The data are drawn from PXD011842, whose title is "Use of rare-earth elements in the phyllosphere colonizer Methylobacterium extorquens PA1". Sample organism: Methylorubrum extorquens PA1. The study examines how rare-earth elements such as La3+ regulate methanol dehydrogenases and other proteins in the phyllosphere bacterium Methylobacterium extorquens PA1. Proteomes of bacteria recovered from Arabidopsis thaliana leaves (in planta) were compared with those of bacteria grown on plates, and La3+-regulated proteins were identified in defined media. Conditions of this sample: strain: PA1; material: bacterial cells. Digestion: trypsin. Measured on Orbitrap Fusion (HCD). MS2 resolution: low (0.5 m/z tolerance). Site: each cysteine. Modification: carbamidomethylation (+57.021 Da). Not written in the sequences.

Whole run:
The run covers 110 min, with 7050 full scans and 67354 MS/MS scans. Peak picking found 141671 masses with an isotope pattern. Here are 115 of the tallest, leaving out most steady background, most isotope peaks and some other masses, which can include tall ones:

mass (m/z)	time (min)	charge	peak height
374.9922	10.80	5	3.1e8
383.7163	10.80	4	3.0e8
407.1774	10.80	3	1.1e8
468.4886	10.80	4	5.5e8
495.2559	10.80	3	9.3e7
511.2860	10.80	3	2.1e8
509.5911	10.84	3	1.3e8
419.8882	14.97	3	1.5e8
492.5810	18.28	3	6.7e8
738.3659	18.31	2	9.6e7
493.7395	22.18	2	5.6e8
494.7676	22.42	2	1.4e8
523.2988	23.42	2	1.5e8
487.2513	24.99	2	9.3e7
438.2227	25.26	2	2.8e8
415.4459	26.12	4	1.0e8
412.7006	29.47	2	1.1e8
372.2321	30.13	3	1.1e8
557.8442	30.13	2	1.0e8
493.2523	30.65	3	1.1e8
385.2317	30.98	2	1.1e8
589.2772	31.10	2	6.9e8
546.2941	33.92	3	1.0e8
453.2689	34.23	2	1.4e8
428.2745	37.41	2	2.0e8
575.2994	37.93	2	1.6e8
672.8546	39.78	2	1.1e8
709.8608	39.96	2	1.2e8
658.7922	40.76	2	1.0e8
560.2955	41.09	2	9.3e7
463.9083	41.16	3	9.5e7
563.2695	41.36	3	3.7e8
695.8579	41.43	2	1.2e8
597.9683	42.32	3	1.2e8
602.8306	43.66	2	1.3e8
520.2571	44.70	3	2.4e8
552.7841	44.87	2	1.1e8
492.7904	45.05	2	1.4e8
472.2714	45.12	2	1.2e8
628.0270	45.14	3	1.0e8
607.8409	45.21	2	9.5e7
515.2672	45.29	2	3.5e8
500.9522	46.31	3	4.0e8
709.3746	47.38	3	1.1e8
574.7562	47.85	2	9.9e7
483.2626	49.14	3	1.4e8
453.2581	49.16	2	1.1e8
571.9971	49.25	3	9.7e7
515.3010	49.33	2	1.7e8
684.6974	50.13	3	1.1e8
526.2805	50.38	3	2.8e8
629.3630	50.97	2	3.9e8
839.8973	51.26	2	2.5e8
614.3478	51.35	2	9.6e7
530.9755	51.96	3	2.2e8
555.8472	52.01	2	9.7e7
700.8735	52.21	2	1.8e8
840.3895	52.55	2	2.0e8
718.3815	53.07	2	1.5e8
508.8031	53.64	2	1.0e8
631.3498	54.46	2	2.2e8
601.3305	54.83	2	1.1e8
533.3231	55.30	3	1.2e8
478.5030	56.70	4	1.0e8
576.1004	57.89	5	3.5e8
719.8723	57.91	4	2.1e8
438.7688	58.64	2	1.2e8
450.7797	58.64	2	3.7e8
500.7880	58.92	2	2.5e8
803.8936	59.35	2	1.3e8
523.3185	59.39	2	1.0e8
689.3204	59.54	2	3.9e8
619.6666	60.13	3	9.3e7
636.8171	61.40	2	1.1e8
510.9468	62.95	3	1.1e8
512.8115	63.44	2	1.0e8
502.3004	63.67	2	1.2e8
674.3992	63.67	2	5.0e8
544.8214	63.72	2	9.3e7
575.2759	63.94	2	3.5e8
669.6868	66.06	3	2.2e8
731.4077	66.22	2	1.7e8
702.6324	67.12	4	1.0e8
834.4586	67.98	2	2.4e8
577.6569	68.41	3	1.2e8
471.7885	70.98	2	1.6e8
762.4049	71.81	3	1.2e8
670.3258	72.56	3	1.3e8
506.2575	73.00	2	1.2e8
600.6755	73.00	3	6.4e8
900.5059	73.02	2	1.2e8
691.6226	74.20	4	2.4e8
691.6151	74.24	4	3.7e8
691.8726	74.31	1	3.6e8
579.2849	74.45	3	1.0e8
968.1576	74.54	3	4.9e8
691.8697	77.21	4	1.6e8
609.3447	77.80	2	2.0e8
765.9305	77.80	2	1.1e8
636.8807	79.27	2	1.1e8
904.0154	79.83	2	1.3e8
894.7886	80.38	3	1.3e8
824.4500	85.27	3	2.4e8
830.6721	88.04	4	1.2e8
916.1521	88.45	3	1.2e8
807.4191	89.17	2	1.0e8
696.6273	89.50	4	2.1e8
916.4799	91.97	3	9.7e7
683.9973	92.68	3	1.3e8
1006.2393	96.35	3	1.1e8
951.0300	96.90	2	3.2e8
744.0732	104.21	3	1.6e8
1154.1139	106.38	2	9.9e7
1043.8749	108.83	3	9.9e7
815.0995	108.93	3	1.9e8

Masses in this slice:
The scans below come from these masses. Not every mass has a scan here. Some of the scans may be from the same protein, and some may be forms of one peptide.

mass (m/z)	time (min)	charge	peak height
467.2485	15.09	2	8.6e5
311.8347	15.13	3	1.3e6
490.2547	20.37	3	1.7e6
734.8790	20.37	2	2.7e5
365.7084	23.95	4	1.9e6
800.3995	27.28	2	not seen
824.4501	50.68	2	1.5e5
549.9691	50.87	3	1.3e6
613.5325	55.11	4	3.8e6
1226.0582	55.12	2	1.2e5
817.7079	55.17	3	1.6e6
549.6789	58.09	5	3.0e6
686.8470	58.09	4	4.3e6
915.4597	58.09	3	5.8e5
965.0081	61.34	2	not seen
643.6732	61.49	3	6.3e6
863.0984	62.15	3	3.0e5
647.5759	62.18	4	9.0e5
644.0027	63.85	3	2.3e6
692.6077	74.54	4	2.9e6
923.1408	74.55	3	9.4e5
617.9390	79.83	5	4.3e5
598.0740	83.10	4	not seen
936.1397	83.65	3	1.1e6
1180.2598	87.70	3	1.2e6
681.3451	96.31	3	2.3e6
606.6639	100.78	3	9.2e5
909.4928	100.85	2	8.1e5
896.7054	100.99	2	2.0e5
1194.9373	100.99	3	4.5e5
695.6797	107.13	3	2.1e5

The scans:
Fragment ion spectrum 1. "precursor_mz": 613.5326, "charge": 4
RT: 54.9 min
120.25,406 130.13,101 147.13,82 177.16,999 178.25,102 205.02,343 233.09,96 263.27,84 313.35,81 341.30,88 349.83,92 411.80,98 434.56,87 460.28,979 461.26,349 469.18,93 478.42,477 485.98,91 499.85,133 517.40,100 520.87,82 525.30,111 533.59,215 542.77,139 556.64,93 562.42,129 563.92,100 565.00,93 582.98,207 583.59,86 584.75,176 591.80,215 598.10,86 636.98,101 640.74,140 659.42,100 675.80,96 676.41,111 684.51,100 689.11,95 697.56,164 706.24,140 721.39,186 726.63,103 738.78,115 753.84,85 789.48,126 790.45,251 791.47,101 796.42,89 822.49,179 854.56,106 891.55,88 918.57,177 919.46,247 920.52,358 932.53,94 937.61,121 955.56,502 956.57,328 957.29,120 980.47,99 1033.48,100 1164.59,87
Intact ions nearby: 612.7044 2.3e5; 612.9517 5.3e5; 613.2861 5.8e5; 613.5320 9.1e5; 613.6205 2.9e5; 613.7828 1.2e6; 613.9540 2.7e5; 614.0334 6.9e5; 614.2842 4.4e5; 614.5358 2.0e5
ID: GFMTTIHSYTNDQPSLDQMHK [90%]
Peak annotations:
a2	177.16
y8	955.56
y8 2+	478.42
immonium F	120.25
b2	205.02
y8 isotope	956.57
y18 3+	706.24
y16 2+	957.29
y4-H2O	525.30
y1-NH3	130.13
b12-H2O 2+	675.80
y1	147.13

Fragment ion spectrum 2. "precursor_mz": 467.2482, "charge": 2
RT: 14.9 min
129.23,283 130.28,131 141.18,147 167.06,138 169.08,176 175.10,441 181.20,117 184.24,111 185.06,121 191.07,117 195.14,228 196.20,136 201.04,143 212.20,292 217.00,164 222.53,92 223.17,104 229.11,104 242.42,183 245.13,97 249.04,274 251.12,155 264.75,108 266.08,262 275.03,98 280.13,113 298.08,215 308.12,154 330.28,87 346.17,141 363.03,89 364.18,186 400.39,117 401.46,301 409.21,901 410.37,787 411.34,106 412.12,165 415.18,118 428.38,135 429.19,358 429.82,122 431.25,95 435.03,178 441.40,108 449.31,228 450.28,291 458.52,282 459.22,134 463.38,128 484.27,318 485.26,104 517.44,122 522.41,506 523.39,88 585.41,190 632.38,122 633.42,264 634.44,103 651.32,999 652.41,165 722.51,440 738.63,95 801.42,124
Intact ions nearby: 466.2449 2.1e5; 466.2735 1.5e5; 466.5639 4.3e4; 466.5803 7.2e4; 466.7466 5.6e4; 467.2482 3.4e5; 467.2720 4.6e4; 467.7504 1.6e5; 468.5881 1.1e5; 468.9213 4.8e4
ID: NPAELPHR [99%]
Peak annotations:
y5	651.32
y3	409.21
y4	522.41
y1	175.10
y6	722.51
b2	212.20
precursor-H2O 2+	458.52
b3-NH3	266.08
b2-NH3	195.14
y5 isotope	652.41
b4	412.12
a2	184.24
y4 isotope	523.39

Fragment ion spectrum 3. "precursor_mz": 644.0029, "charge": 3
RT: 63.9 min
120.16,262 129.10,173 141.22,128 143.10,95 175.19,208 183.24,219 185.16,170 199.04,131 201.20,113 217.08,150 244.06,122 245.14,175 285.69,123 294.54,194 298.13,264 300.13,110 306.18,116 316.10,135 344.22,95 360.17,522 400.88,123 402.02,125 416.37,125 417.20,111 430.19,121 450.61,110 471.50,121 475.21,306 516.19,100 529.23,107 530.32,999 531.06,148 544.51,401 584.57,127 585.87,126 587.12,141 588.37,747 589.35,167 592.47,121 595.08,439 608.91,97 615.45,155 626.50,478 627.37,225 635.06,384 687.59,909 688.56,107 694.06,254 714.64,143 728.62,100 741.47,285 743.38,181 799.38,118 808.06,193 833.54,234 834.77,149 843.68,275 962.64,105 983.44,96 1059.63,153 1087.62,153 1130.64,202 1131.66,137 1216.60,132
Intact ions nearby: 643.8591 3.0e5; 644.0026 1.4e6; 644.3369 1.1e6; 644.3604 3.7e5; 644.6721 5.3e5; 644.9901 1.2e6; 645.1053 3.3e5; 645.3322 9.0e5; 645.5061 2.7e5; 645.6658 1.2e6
ID: FPAEVAVEGDDIVIN[+0.9840]GKR [99%]
Peak annotations:
y6	687.59
y5	588.37
y3	360.17
y17 3+	595.08
y10 2+	544.51
y4	475.21
y16 2+ or b8	843.68
b3-H2O	298.13
immonium F	120.16
y13 2+	694.06
y1	175.19
b11	1130.64
y15 2+	808.06
y14 2+	743.38
b2	245.14
y5 isotope	589.35
b6	615.45
y10	1087.62
b7	714.64
b11 isotope	1131.66
b3	316.10
y11	1216.60
y6 isotope	688.56
y9 2+	516.19
b14 2+	728.62
y11 2+	608.91

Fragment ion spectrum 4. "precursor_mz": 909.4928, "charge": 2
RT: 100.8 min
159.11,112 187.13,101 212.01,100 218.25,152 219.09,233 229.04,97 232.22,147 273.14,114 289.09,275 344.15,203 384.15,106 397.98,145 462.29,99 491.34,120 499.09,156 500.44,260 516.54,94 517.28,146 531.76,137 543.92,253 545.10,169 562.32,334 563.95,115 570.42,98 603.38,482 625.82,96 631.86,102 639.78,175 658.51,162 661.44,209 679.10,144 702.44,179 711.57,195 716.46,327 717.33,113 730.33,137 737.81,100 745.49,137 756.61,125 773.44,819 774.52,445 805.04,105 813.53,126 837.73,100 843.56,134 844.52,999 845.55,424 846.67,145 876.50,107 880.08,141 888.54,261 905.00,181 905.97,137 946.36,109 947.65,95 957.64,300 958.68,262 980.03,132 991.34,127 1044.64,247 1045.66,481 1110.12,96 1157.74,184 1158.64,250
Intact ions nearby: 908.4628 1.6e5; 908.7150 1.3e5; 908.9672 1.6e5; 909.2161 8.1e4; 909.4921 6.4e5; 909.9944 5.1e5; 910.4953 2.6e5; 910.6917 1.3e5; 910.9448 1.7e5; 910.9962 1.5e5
ID: AFVEDVLSIAGISQVGGR [99%]
Peak annotations:
y9	844.52
y8	773.44
y6	603.38
b10	1045.66
y9 isotope	845.55
b5	562.32
y7	716.46
y10	957.64
y3	289.09
y11	1044.64
b2	219.09
b6	661.44
y12	1157.74
y2	232.22
b8-H2O	843.56
y7 isotope	717.33

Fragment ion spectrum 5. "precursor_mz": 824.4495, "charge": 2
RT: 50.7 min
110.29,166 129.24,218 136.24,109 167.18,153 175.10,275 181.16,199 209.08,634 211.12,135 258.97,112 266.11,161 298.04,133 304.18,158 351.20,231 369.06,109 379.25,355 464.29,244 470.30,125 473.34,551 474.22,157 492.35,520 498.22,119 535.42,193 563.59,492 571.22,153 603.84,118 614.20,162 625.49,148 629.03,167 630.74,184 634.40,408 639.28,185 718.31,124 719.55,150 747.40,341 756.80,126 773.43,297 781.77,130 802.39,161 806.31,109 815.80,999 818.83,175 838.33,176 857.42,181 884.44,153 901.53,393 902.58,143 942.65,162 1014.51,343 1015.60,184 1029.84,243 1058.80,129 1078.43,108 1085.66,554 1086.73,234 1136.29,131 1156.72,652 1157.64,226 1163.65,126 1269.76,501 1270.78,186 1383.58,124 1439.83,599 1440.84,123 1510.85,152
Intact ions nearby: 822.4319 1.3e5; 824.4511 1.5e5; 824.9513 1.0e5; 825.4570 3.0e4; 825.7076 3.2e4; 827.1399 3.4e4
ID: HAGLLAAIQGQDAGAVR [99%]
Peak annotations:
precursor-H2O 2+	815.80
y12	1156.72
b2	209.08
y15	1439.83
y11	1085.66
y5	473.34
b5	492.35
y13	1269.76
b7	634.40
y9	901.53
b4	379.25
y10	1014.51
b8	747.40
y8	773.43
y1	175.10
a5	464.29
y11 isotope	1086.73
a4	351.20
a2	181.16
a6	535.42
y13 isotope	1270.78
y10 isotope	1015.60
b3	266.11
y5 isotope	474.22
y6-NH3	571.22
y9-NH3	884.44
y16	1510.85
y9 isotope	902.58
y15 isotope	1440.84

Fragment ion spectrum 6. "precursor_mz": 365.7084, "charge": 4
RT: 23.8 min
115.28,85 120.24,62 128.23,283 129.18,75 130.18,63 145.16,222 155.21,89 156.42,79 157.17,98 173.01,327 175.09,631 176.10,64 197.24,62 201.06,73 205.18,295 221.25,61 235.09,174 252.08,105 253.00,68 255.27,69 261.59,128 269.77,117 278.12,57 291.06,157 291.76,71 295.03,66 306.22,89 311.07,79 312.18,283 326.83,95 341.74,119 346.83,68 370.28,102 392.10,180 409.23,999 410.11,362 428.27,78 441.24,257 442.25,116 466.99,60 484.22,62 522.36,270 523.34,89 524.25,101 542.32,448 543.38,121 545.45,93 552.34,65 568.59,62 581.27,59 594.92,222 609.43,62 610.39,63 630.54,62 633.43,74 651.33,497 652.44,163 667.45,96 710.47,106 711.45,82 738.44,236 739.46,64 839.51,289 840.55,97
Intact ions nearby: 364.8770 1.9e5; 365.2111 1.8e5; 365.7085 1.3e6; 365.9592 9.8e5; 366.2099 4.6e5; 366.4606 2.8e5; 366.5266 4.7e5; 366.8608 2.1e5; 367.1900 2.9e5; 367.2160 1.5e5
Relative to scan 2, the neutral mass is about 526.32 Da heavier. Shared peaks include scan 2's y1, y3, y4 and y5. Shifted by that mass: that scan's b2 to 738.44 (b7 here).
ID: VTAVRNPAELPHR [99%]
Peak annotations:
y3	409.23
y1	175.09
y5	651.33
y3 isotope	410.11
a2	173.01
y3 2+	205.18
y2	312.18
y4	522.36
b7	738.44
y10 2+	594.92
y5 isotope	652.44
y9 2+	545.45
y4 isotope	523.34
y5-H2O	633.43
b2	201.06
b7 isotope	739.46
y11 2+	630.54

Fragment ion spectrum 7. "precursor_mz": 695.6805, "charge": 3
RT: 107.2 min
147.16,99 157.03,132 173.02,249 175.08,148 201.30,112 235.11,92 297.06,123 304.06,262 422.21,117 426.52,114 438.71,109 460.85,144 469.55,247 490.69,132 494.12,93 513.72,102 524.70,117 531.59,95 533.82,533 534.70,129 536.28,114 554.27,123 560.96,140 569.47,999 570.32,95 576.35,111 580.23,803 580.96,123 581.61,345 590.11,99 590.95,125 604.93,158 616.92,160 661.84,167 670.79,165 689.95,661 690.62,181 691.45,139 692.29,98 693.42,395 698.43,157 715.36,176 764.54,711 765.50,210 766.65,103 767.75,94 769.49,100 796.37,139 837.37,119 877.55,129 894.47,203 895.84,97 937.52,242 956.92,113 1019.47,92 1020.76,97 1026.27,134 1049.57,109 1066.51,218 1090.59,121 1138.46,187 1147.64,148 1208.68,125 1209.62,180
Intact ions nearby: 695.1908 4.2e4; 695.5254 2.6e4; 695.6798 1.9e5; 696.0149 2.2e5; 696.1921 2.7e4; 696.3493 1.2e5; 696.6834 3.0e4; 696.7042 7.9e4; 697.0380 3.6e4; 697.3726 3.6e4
ID: [+43.0058]-EAGLTHDGLEAALALFEER [75%]; something unlisted [25%]
Peak annotations:
b11 2+	569.47
y4	580.23
y6	764.54
precursor-H2O 3+	689.95
b10 2+	533.82
y5	693.42
y2	304.06
b1	173.02
b9 2+	469.55
b9	937.52
b10	1066.51
y6 isotope	765.50
b12 2+	604.93
y1	175.08
a8	796.37
y1-H2O	157.03
y7	877.55
b12	1208.68
b10-H2O 2+ or y14 3+	524.70
y18 2+	956.92
y9	1019.47

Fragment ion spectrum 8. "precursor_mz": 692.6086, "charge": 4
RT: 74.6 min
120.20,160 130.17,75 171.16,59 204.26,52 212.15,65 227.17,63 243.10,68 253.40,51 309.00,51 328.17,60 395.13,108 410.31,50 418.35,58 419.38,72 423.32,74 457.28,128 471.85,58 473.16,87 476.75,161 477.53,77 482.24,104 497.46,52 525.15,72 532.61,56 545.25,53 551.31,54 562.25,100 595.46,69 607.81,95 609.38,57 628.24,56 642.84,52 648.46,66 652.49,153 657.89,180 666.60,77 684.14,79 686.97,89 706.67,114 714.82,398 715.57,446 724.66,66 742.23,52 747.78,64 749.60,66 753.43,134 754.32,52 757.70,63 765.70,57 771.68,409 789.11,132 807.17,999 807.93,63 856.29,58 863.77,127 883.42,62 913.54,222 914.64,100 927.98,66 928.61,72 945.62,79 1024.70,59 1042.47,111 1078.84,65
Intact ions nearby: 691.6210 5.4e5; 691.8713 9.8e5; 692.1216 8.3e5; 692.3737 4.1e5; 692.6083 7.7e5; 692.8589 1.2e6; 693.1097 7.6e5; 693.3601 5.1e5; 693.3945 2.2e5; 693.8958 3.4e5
ID: NPAELPHRELGVDIALECTGIFTSK [99%]
Peak annotations:
b15 2+	807.17
b14 2+	771.68
b13 2+	714.82
y8	913.54
immonium F	120.20
y6	652.49
y7	753.43
y8 2+	457.28
b16 2+	863.77
y9	1042.47
b4-NH3	395.13
y4	482.24
y8 isotope	914.64
b11 2+	607.81
y1-NH3	130.17
y5	595.46
b17 2+	927.98
b2	212.15
y7 isotope	754.32

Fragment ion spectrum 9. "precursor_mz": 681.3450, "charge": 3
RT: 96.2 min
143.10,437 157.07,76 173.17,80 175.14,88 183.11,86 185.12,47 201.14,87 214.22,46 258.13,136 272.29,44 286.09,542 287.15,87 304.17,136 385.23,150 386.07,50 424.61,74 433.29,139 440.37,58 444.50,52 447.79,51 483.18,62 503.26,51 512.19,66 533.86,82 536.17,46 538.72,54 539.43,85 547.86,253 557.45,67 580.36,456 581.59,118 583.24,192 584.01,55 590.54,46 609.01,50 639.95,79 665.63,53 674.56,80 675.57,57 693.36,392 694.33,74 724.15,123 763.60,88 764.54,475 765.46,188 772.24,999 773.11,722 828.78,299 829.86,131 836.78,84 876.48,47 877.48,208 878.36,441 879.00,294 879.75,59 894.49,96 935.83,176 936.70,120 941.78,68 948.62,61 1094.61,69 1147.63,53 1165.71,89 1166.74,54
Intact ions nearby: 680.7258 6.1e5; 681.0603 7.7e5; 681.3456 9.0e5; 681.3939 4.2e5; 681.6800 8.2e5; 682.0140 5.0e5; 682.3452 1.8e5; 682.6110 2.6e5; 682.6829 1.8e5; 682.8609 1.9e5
ID: EAGLTHDGLEAALALFEER [99%]
Peak annotations:
y6	764.54
y4	580.36
y5	693.36
b11 2+	547.86
y7	877.48
b12 2+	583.24
y6 isotope	765.46
y3	433.29
y2	304.17
b3	258.13
b9	894.49
b12	1165.71
y1	175.14
b2	201.14
b2-H2O	183.11
y15 2+	836.78
a2	173.17
b13 2+	639.95
y1-H2O	157.07
y5 isotope	694.33
b11	1094.61
b10 2+	512.19
y8	948.62
b12 isotope	1166.74
b12-H2O	1147.63
b10-H2O 2+	503.26
b9 2+	447.79
b9-H2O	876.48

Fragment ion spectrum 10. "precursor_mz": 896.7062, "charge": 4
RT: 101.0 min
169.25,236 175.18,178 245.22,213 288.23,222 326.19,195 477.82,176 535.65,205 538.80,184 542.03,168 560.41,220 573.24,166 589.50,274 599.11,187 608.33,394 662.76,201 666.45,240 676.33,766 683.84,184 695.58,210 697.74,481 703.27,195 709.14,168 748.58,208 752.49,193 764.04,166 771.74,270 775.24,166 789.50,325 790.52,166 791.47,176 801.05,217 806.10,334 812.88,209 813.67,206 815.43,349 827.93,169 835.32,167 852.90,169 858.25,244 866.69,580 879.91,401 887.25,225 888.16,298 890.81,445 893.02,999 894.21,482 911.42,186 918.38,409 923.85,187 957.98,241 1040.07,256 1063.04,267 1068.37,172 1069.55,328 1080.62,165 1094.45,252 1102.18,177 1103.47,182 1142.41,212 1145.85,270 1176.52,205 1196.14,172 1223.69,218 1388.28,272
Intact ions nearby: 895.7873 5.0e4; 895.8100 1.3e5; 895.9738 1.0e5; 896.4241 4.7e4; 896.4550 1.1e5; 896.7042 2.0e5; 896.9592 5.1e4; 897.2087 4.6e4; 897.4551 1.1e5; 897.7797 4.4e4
ID: LSAHFSACGYVPASPPVLQPVEPFLELSGEDIR isolated at M+1 [90%]
Peak annotations:
y6	676.33
y8	918.38
y7	789.50
y5	589.50
b10	1094.45
y2	288.23
y14 2+	801.05
b16-H2O 2+	812.88
y13 2+	752.49
y1	175.18
y19 2+	1068.37
y7 isotope	790.52

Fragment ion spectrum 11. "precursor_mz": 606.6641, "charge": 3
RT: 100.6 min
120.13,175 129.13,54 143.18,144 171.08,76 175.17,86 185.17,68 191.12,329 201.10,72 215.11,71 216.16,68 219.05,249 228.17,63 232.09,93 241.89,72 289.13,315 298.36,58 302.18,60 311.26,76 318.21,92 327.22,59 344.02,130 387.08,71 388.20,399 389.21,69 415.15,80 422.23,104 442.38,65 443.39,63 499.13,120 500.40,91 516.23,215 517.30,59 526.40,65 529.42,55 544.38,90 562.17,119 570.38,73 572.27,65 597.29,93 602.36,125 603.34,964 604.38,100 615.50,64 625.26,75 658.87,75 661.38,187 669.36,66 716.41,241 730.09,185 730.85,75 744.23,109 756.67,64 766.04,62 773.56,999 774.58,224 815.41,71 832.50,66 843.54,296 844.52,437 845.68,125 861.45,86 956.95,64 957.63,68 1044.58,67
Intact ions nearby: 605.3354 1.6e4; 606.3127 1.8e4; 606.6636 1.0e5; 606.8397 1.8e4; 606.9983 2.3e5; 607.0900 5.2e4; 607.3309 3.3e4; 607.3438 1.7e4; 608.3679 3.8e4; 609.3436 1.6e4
The same neutral mass as scan 4, at another charge and at about the same time. Recurring here: scan 4's y2, y3, y6, y7, y8, y9, y10 and y11.
ID: AFVEDVLSIAGISQVGGR [99%]
Peak annotations:
y8	773.56
y6	603.34
y9	844.52
y4	388.20
a2	191.12
y3	289.13
b8-H2O	843.54
b2	219.05
y7	716.41
y8 isotope	774.58
y5	516.23
b6	661.38
immonium F	120.13
y9 isotope	845.68
b5	562.17
y6 isotope	604.38
y2	232.09
b3	318.21
y1	175.17
b8	861.45
b2-H2O	201.10
y2-NH3	215.11
y4 isotope	389.21
y10	957.63
y11	1044.58
y6 2+	302.18
y5 isotope	517.30

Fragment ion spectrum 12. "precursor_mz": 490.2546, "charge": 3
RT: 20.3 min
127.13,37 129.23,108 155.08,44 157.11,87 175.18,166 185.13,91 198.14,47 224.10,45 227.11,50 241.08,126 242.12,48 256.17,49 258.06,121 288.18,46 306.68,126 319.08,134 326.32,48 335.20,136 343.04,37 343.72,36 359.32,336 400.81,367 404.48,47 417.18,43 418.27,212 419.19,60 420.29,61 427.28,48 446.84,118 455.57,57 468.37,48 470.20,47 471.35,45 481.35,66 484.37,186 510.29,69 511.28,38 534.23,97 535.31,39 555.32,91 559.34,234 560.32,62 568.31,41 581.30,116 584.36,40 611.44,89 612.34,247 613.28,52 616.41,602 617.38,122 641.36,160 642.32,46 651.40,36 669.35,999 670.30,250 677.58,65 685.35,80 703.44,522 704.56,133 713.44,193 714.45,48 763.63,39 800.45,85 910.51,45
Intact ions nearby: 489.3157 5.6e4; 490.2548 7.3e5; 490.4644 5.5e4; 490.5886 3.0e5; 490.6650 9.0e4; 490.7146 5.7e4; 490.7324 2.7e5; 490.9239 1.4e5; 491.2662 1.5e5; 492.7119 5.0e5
ID: TRPEAGGPSGAEALR [99%]
Peak annotations:
b7	669.35
y6	616.41
y7	703.44
y8 2+	400.81
y3	359.32
b7 isotope	670.30
b6	612.34
y5	559.34
b9-H2O 2+	418.27
y1	175.18
b7 2+	335.20
y7 isotope	704.56
b6 2+	306.68
y6 isotope	617.38
b10-H2O 2+	446.84
b5	555.32
y1-H2O	157.11
y8	800.45
y5 isotope	560.32
b6 isotope	613.28
b9 2+	427.28
y2	288.18
b10	910.51
a6	584.36
b7-H2O	651.40

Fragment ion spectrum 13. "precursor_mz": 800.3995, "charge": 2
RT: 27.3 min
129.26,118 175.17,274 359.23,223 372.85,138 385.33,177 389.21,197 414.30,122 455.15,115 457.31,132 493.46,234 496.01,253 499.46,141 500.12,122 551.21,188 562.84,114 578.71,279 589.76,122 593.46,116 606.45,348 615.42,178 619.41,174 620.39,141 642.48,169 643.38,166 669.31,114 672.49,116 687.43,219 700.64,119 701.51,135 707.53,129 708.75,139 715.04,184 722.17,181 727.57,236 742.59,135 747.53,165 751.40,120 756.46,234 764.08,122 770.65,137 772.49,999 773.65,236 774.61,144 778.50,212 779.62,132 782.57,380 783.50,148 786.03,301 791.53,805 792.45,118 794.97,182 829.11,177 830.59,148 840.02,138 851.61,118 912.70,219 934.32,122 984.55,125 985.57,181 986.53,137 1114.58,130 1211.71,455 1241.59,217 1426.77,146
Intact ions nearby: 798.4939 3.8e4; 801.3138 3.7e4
ID: MTRPEAGGPSGAEALR [90%]
Peak annotations:
precursor-H2O 2+	791.53
y13	1211.71
y13 2+	606.45
y1	175.17
y11 2+	493.46
y3	359.23
b13	1241.59
b3	389.21
y11	985.57
b5	615.42
y11 isotope	986.53
y12	1114.58
b10	984.55
b6-NH3	669.31

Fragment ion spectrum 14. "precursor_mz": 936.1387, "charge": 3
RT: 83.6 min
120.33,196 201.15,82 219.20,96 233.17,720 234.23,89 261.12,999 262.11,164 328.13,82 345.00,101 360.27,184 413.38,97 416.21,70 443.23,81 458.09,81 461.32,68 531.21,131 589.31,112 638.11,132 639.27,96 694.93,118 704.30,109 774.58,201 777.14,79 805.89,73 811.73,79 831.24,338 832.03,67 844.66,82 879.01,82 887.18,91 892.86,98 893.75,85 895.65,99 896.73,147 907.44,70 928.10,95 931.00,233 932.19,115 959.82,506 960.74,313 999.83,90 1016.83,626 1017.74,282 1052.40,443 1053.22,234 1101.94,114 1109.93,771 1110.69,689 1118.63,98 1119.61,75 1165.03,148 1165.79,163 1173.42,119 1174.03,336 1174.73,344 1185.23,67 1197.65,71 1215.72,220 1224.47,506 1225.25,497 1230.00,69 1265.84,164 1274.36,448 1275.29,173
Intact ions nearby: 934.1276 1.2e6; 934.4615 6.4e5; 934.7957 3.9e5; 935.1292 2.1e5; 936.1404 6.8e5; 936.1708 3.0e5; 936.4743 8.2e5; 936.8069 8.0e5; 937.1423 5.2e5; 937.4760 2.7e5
ID: IFVTQDANGAELCLRPEFTIPVCR [99%]
Peak annotations:
b2	261.12
y19 2+	1109.93
a2	233.17
y17 2+	1016.83
y16 2+	959.82
y21 2+	1224.47
y18 2+	1052.40
y13 2+	831.24
y20 2+	1174.03
y15 2+	931.00
y12 2+	774.58
immonium F	120.33
b3	360.27
y10 2+	638.11
y4	531.21
b5	589.31
b6	704.30
y14 2+	895.65
y9	1118.63
b4-H2O	443.23
y9 isotope	1119.61
y3-H2O	416.21
b4	461.32

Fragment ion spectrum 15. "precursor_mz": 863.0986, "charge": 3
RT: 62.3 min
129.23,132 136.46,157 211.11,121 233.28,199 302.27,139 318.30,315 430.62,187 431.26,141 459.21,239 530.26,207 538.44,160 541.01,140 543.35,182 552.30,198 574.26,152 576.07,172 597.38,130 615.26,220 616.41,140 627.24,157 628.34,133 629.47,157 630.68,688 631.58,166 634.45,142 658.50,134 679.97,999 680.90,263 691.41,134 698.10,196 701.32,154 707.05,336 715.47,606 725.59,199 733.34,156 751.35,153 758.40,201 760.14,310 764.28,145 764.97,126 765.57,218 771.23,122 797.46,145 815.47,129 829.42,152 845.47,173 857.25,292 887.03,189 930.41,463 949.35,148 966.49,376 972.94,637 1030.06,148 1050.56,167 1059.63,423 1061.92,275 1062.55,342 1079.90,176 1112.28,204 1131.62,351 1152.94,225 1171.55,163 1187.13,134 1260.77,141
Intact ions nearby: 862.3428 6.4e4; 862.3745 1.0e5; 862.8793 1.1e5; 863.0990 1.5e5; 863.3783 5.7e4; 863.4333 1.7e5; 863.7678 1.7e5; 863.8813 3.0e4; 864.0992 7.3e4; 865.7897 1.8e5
ID: YDSVHGRFPAEVAVEGDDIVINGK [99%]
Peak annotations:
b12 2+	679.97
b11 2+	630.68
b18 2+	972.94
b13 2+	715.47
y9	930.41
y10	1059.63
y3	318.30
precursor-H2O 3+	857.25
y12 2+	615.26
y7	758.40
y17 2+	887.03
b15 2+	829.42
a5	574.26
b7-H2O	797.46
y4	431.26
y1-H2O	129.23
b7	815.47
y15 2+ or b14 2+	764.97

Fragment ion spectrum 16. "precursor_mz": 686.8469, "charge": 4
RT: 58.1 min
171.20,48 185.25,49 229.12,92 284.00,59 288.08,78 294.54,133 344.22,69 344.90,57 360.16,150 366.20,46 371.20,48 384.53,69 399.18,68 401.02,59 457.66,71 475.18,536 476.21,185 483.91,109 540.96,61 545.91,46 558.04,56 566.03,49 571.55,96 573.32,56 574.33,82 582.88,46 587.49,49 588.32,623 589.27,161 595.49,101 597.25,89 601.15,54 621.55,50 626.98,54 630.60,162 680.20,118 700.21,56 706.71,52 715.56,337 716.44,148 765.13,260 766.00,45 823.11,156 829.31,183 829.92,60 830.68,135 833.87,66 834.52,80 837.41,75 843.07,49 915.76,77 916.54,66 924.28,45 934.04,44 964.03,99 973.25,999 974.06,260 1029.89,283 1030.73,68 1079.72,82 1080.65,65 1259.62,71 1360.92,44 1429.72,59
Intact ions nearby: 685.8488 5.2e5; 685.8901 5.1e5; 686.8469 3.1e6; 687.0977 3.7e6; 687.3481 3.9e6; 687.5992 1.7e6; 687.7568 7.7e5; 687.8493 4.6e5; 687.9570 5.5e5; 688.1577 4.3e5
Compared with scan 3, this peptide measures about 814.37 Da heavier. The peaks in common include scan 3's y3, y4 and y5. Shifted by that mass: that scan's b6 to 1429.72 (b13 here).
ID: YDSVHGRFPAEVAVEGDDIVIN[+0.9840]GKR [95%]
Peak annotations:
b18 2+	973.25
y5	588.32
y4	475.18
b13 2+	715.56
b19 2+	1029.89
b14 2+	765.13
y4 isotope	476.21
b15 2+	829.31
b11 2+	630.60
y5 isotope	589.27
y23 3+	823.11
y3	360.16
y5 2+	294.54
b12 2+	680.20
b18-H2O 2+	964.03
a5	574.33
y16-H2O 2+	834.52
b11	1259.62
y6 2+	344.22
b13	1429.72
b3	366.20

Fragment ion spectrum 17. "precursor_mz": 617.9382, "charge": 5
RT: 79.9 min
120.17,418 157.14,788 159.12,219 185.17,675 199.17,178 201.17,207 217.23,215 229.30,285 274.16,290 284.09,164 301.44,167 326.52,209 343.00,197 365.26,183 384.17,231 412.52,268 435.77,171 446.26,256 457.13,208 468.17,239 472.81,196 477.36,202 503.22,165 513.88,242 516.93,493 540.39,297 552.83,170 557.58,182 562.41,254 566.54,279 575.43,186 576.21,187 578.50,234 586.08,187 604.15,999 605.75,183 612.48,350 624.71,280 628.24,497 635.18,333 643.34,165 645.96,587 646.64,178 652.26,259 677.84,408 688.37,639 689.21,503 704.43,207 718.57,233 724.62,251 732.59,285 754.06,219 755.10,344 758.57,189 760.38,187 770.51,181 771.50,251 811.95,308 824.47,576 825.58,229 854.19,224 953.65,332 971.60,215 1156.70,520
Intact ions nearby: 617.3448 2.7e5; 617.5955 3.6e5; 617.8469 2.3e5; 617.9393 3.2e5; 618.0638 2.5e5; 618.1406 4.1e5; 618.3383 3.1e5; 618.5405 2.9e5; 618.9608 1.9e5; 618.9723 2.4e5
ID: AIVEAGRTDIEVVAINDLGPVETNAHLLR [98%]
Peak annotations:
y11 2+	604.15
a2 or y1-H2O	157.14
b2	185.17
y7	824.47
b12 2+	628.24
y14 3+	516.93
b13 2+	677.84
y8	953.65
b10 2+	513.88
b11 2+ or y16 3+	578.50
y7 isotope	825.58
y3 2+	201.17
y8 2+	477.36
y10 2+	575.43
a8	770.51
b3	284.09

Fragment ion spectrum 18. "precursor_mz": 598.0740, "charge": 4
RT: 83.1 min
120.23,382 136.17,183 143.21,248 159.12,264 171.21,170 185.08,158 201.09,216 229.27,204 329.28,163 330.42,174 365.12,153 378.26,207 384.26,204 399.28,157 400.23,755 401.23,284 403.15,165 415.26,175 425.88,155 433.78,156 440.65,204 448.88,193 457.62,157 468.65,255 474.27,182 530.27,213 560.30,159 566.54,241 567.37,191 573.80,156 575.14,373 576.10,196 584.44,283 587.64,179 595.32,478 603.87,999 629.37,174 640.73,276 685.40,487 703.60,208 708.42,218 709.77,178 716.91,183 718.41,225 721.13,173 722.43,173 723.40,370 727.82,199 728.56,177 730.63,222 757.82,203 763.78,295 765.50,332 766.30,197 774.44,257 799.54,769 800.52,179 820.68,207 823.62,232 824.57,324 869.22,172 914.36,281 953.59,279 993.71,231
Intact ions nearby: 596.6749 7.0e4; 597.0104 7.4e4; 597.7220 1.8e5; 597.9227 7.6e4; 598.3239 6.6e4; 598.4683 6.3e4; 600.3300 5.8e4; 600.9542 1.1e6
Relative to scan 17, the neutral mass is about 696.39 Da lighter. Shared peaks include scan 17's y7, y8 and y11 2+.
ID: TDIEVVAINDLGPVETNAHLLR [99%]
Peak annotations:
y11 2+	603.87
y6	723.40
y7	824.57
y8	953.59
y3-NH3	384.26
b7	728.56
y11 3+	403.15

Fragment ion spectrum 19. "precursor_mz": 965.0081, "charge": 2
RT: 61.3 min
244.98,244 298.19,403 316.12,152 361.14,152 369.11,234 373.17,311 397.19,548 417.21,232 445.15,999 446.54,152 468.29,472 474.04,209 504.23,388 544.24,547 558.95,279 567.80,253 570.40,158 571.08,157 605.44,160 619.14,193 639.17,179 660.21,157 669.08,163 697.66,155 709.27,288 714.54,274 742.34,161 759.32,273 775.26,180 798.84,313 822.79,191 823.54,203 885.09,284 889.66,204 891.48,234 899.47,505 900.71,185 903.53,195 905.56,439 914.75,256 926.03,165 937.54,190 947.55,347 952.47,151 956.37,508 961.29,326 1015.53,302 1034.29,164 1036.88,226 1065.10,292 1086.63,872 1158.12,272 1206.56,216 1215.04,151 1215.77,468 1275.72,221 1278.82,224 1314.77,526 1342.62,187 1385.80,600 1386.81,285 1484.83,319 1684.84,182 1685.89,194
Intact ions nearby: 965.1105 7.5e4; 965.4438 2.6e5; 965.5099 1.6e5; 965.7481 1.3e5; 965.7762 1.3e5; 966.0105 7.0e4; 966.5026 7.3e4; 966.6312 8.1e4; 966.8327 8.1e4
ID: FPAEVAVEGDDIVINGKR [99%]
Peak annotations:
b4	445.15
y10	1086.63
y13	1385.80
b5	544.24
y12	1314.77
precursor-H2O 2+	956.37
y11	1215.77
b3-H2O	298.19
y14	1484.83
b10	1015.53
y13 isotope	1386.81
b7	714.54
y8	914.75
y17 2+	891.48
a4	417.21
y16 isotope	1685.89
b13	1342.62
y16	1684.84
y5-NH3	570.40
b3	316.12

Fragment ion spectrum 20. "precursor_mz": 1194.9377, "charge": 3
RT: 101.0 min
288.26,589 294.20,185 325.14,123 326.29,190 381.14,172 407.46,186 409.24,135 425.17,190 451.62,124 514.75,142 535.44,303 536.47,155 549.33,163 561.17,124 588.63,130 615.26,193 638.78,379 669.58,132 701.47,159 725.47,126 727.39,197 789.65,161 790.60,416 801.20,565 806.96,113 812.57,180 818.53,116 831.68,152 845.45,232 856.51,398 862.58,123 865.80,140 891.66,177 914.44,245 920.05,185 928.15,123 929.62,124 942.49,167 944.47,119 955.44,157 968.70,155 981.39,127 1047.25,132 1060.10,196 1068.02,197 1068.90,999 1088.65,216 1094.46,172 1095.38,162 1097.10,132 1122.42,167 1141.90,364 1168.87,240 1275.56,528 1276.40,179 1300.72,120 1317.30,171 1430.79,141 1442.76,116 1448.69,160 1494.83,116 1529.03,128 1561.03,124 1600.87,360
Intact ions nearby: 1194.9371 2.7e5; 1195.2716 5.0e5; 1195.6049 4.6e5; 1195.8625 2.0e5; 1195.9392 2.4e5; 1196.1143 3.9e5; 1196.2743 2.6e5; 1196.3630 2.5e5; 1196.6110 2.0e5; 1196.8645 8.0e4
ID: LSAHFSACGYVPASPPVLQPVEPFLELSGEDIR [90%]
Peak annotations:
y2	288.26
y14 2+	801.20
y11	1275.56
b8-H2O	856.51
y11 2+	638.78
y14	1600.87
y19 2+	1068.02
y11 isotope	1276.40
b10	1094.46
y7	789.65
b14	1448.69
b14-H2O	1430.79
b4	409.24
b17-H2O 2+	862.58
b18 2+	928.15

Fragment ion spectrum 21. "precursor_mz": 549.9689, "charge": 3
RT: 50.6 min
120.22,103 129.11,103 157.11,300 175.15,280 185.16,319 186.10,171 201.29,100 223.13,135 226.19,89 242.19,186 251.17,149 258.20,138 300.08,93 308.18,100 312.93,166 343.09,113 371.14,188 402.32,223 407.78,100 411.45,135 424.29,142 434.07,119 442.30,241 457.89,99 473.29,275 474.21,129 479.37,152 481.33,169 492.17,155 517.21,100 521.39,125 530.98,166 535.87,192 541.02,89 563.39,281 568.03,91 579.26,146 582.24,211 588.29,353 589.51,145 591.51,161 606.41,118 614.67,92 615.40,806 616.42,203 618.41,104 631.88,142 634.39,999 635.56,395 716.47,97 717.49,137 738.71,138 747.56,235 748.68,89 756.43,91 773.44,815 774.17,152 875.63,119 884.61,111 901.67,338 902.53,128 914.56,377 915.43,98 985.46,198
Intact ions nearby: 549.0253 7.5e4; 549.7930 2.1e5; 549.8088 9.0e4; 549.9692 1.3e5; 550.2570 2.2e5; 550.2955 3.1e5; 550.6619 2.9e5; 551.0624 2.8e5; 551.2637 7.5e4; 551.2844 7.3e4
Same neutral mass as scan 5, in a different charge state and at about the same time. Recurring here: scan 5's b7, y1, y5, y8 and y9.
ID: HAGLLAAIQGQDAGAVR [99%]
Peak annotations:
b7	634.39
y8	773.44
b10-H2O	914.56
y6	588.29
y9	901.67
y1-H2O	157.11
b6	563.39
y1	175.15
y5	473.29
y4	402.32
b11 2+	530.98
y9 isotope	902.53
b9	875.63
a7	606.41
b10-H2O isotope	915.43
y7	716.47

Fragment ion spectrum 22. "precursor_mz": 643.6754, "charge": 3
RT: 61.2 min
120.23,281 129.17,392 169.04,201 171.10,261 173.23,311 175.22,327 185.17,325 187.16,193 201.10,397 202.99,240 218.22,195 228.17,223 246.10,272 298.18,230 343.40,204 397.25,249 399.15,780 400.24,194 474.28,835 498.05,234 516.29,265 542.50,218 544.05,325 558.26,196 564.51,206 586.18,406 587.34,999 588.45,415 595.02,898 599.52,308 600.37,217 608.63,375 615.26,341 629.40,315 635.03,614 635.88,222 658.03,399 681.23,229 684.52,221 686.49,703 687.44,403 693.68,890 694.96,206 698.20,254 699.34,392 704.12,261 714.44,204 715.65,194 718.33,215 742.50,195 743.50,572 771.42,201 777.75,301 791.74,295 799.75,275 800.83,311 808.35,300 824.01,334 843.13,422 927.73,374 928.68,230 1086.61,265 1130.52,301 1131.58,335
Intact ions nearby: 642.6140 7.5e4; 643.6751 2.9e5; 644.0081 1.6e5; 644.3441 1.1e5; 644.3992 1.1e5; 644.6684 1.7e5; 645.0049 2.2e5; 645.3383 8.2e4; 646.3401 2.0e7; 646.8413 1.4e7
Against scan 3, this peptide measures about 0.98 Da lighter. Shared peaks include that scan's b6, b7, b11, y1, y10 2+, y11 2+, y13 2+ and y17 3+.
ID: FPAEVAVEGDDIVINGKR [99%]
Peak annotations:
y5	587.34
y17 3+	595.02
y13 2+	693.68
y4	474.28
y6	686.49
y16 2+	843.13
y5 isotope	588.45
y6 isotope	687.44
y12 2+	658.03
y11 2+	608.63
b6	615.26
y1	175.22
y10 2+	544.05
b11	1130.52
y10	1086.61
a5	516.29
b3-H2O	298.18
y13-H2O 2+	684.52
b7	714.44

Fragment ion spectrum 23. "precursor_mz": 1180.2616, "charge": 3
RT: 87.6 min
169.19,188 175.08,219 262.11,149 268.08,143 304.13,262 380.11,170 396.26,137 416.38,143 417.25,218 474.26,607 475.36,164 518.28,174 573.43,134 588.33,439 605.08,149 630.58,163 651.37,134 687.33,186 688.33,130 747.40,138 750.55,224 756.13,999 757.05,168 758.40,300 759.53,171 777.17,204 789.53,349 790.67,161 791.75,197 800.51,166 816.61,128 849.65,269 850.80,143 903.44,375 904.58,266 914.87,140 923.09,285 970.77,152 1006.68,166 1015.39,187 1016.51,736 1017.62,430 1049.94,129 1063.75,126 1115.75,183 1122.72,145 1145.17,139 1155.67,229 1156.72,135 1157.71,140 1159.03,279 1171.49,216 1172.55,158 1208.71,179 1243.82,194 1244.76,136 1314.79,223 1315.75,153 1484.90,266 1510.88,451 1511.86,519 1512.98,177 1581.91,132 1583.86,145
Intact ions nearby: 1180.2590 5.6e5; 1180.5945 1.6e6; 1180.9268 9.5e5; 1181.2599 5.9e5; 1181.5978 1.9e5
ID: LTGEHLVVSNASCTTNCLAPVAQVLNDTVGIER [98%]
Peak annotations:
y14 2+	756.13
y9	1016.51
y4	474.26
y14 isotope	1511.86
y14	1510.88
y9 isotope	1017.62
y8	903.44
y7	789.53
b17 2+	923.09
b8	849.65
y8 isotope	904.58
y2	304.13
b7	750.55
y12	1314.79
y1	175.08
y3	417.25
y15 2+	791.75
y11	1243.82
b19 2+	1015.39
y10	1115.75
b12	1208.71
y4 isotope	475.36
y7 isotope	790.67
y12 isotope	1315.75
b12 2+	605.08
b8 isotope	850.80
y11 isotope	1244.76
y5	573.43
b6	651.37
y15	1581.91
b20 2+	1063.75

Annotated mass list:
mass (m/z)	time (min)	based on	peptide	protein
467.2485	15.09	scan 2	NPAELPHR	gapA
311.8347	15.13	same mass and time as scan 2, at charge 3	NPAELPHR	gapA
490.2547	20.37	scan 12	TRPEAGGPSGAEALR	ATP phosphoribosyltransferase regulatory subunit (A0AAX3WJA5)
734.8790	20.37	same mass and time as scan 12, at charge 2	TRPEAGGPSGAEALR	ATP phosphoribosyltransferase regulatory subunit (A0AAX3WJA5)
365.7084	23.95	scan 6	VTAVRNPAELPHR	gapA
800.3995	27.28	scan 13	MTRPEAGGPSGAEALR	ATP phosphoribosyltransferase regulatory subunit (A0AAX3WJA5)
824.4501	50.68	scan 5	HAGLLAAIQGQDAGAVR	ATP phosphoribosyltransferase regulatory subunit (A0AAX3WJA5)
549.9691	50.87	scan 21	HAGLLAAIQGQDAGAVR	ATP phosphoribosyltransferase regulatory subunit (A0AAX3WJA5)
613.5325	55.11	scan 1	GFMTTIHSYTNDQPSLDQMHK	gapA
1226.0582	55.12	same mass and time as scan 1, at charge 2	GFMTTIHSYTNDQPSLDQMHK	gapA
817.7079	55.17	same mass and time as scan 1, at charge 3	GFMTTIHSYTNDQPSLDQMHK	gapA
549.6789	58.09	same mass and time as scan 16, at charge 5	YDSVHGRFPAEVAVEGDDIVIN[+0.9840]GKR	gapA
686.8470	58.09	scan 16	YDSVHGRFPAEVAVEGDDIVIN[+0.9840]GKR	gapA
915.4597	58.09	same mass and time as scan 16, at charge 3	YDSVHGRFPAEVAVEGDDIVIN[+0.9840]GKR	gapA
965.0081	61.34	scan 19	FPAEVAVEGDDIVINGKR	gapA
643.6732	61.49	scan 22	FPAEVAVEGDDIVINGKR	gapA
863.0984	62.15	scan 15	YDSVHGRFPAEVAVEGDDIVINGK	gapA
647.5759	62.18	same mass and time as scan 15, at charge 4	YDSVHGRFPAEVAVEGDDIVINGK	gapA
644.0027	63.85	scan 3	FPAEVAVEGDDIVIN[+0.9840]GKR	gapA
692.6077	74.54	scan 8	NPAELPHRELGVDIALECTGIFTSK	gapA
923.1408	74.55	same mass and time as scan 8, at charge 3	NPAELPHRELGVDIALECTGIFTSK	gapA
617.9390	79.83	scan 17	AIVEAGRTDIEVVAINDLGPVETNAHLLR	gapA
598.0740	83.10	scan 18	TDIEVVAINDLGPVETNAHLLR	gapA
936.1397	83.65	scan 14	IFVTQDANGAELCLRPEFTIPVCR	ATP phosphoribosyltransferase regulatory subunit (A0AAX3WJA5)
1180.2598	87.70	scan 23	LTGEHLVVSNASCTTNCLAPVAQVLNDTVGIER	gapA
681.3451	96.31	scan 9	EAGLTHDGLEAALALFEER	ATP phosphoribosyltransferase regulatory subunit (A0AAX3WJA5)
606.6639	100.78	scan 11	AFVEDVLSIAGISQVGGR	ATP phosphoribosyltransferase regulatory subunit (A0AAX3WJA5)
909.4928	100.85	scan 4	AFVEDVLSIAGISQVGGR	ATP phosphoribosyltransferase regulatory subunit (A0AAX3WJA5)
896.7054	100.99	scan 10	LSAHFSACGYVPASPPVLQPVEPFLELSGEDIR isolated at M+1	ATP phosphoribosyltransferase regulatory subunit (A0AAX3WJA5)
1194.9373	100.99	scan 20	LSAHFSACGYVPASPPVLQPVEPFLELSGEDIR	ATP phosphoribosyltransferase regulatory subunit (A0AAX3WJA5)
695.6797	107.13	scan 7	[+43.0058]-EAGLTHDGLEAALALFEER (uncertain)	ATP phosphoribosyltransferase regulatory subunit (A0AAX3WJA5), if the peptide is right

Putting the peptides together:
- Scans 1, 2, 3, 6, 8, 15, 16, 17, 18, 19, 22 and 23: 10 peptides of Glyceraldehyde-3-phosphate dehydrogenase (gapA, A0A1P8QU99, Methylorubrum extorquens). These scans cover residues 20-73, 76-105 and 141-194 of its 335 residues.
- Scans 4, 5, 9, 10, 11, 12, 13, 14, 20 and 21: 7 peptides of ATP phosphoribosyltransferase regulatory subunit (KEC54_08665, A0AAX3WJA5, Methylorubrum extorquens). These scans cover residues 1-16, 20-52, 55-78, 194-228 and 282-300 of its 387 residues. Scan 7 may belong here too.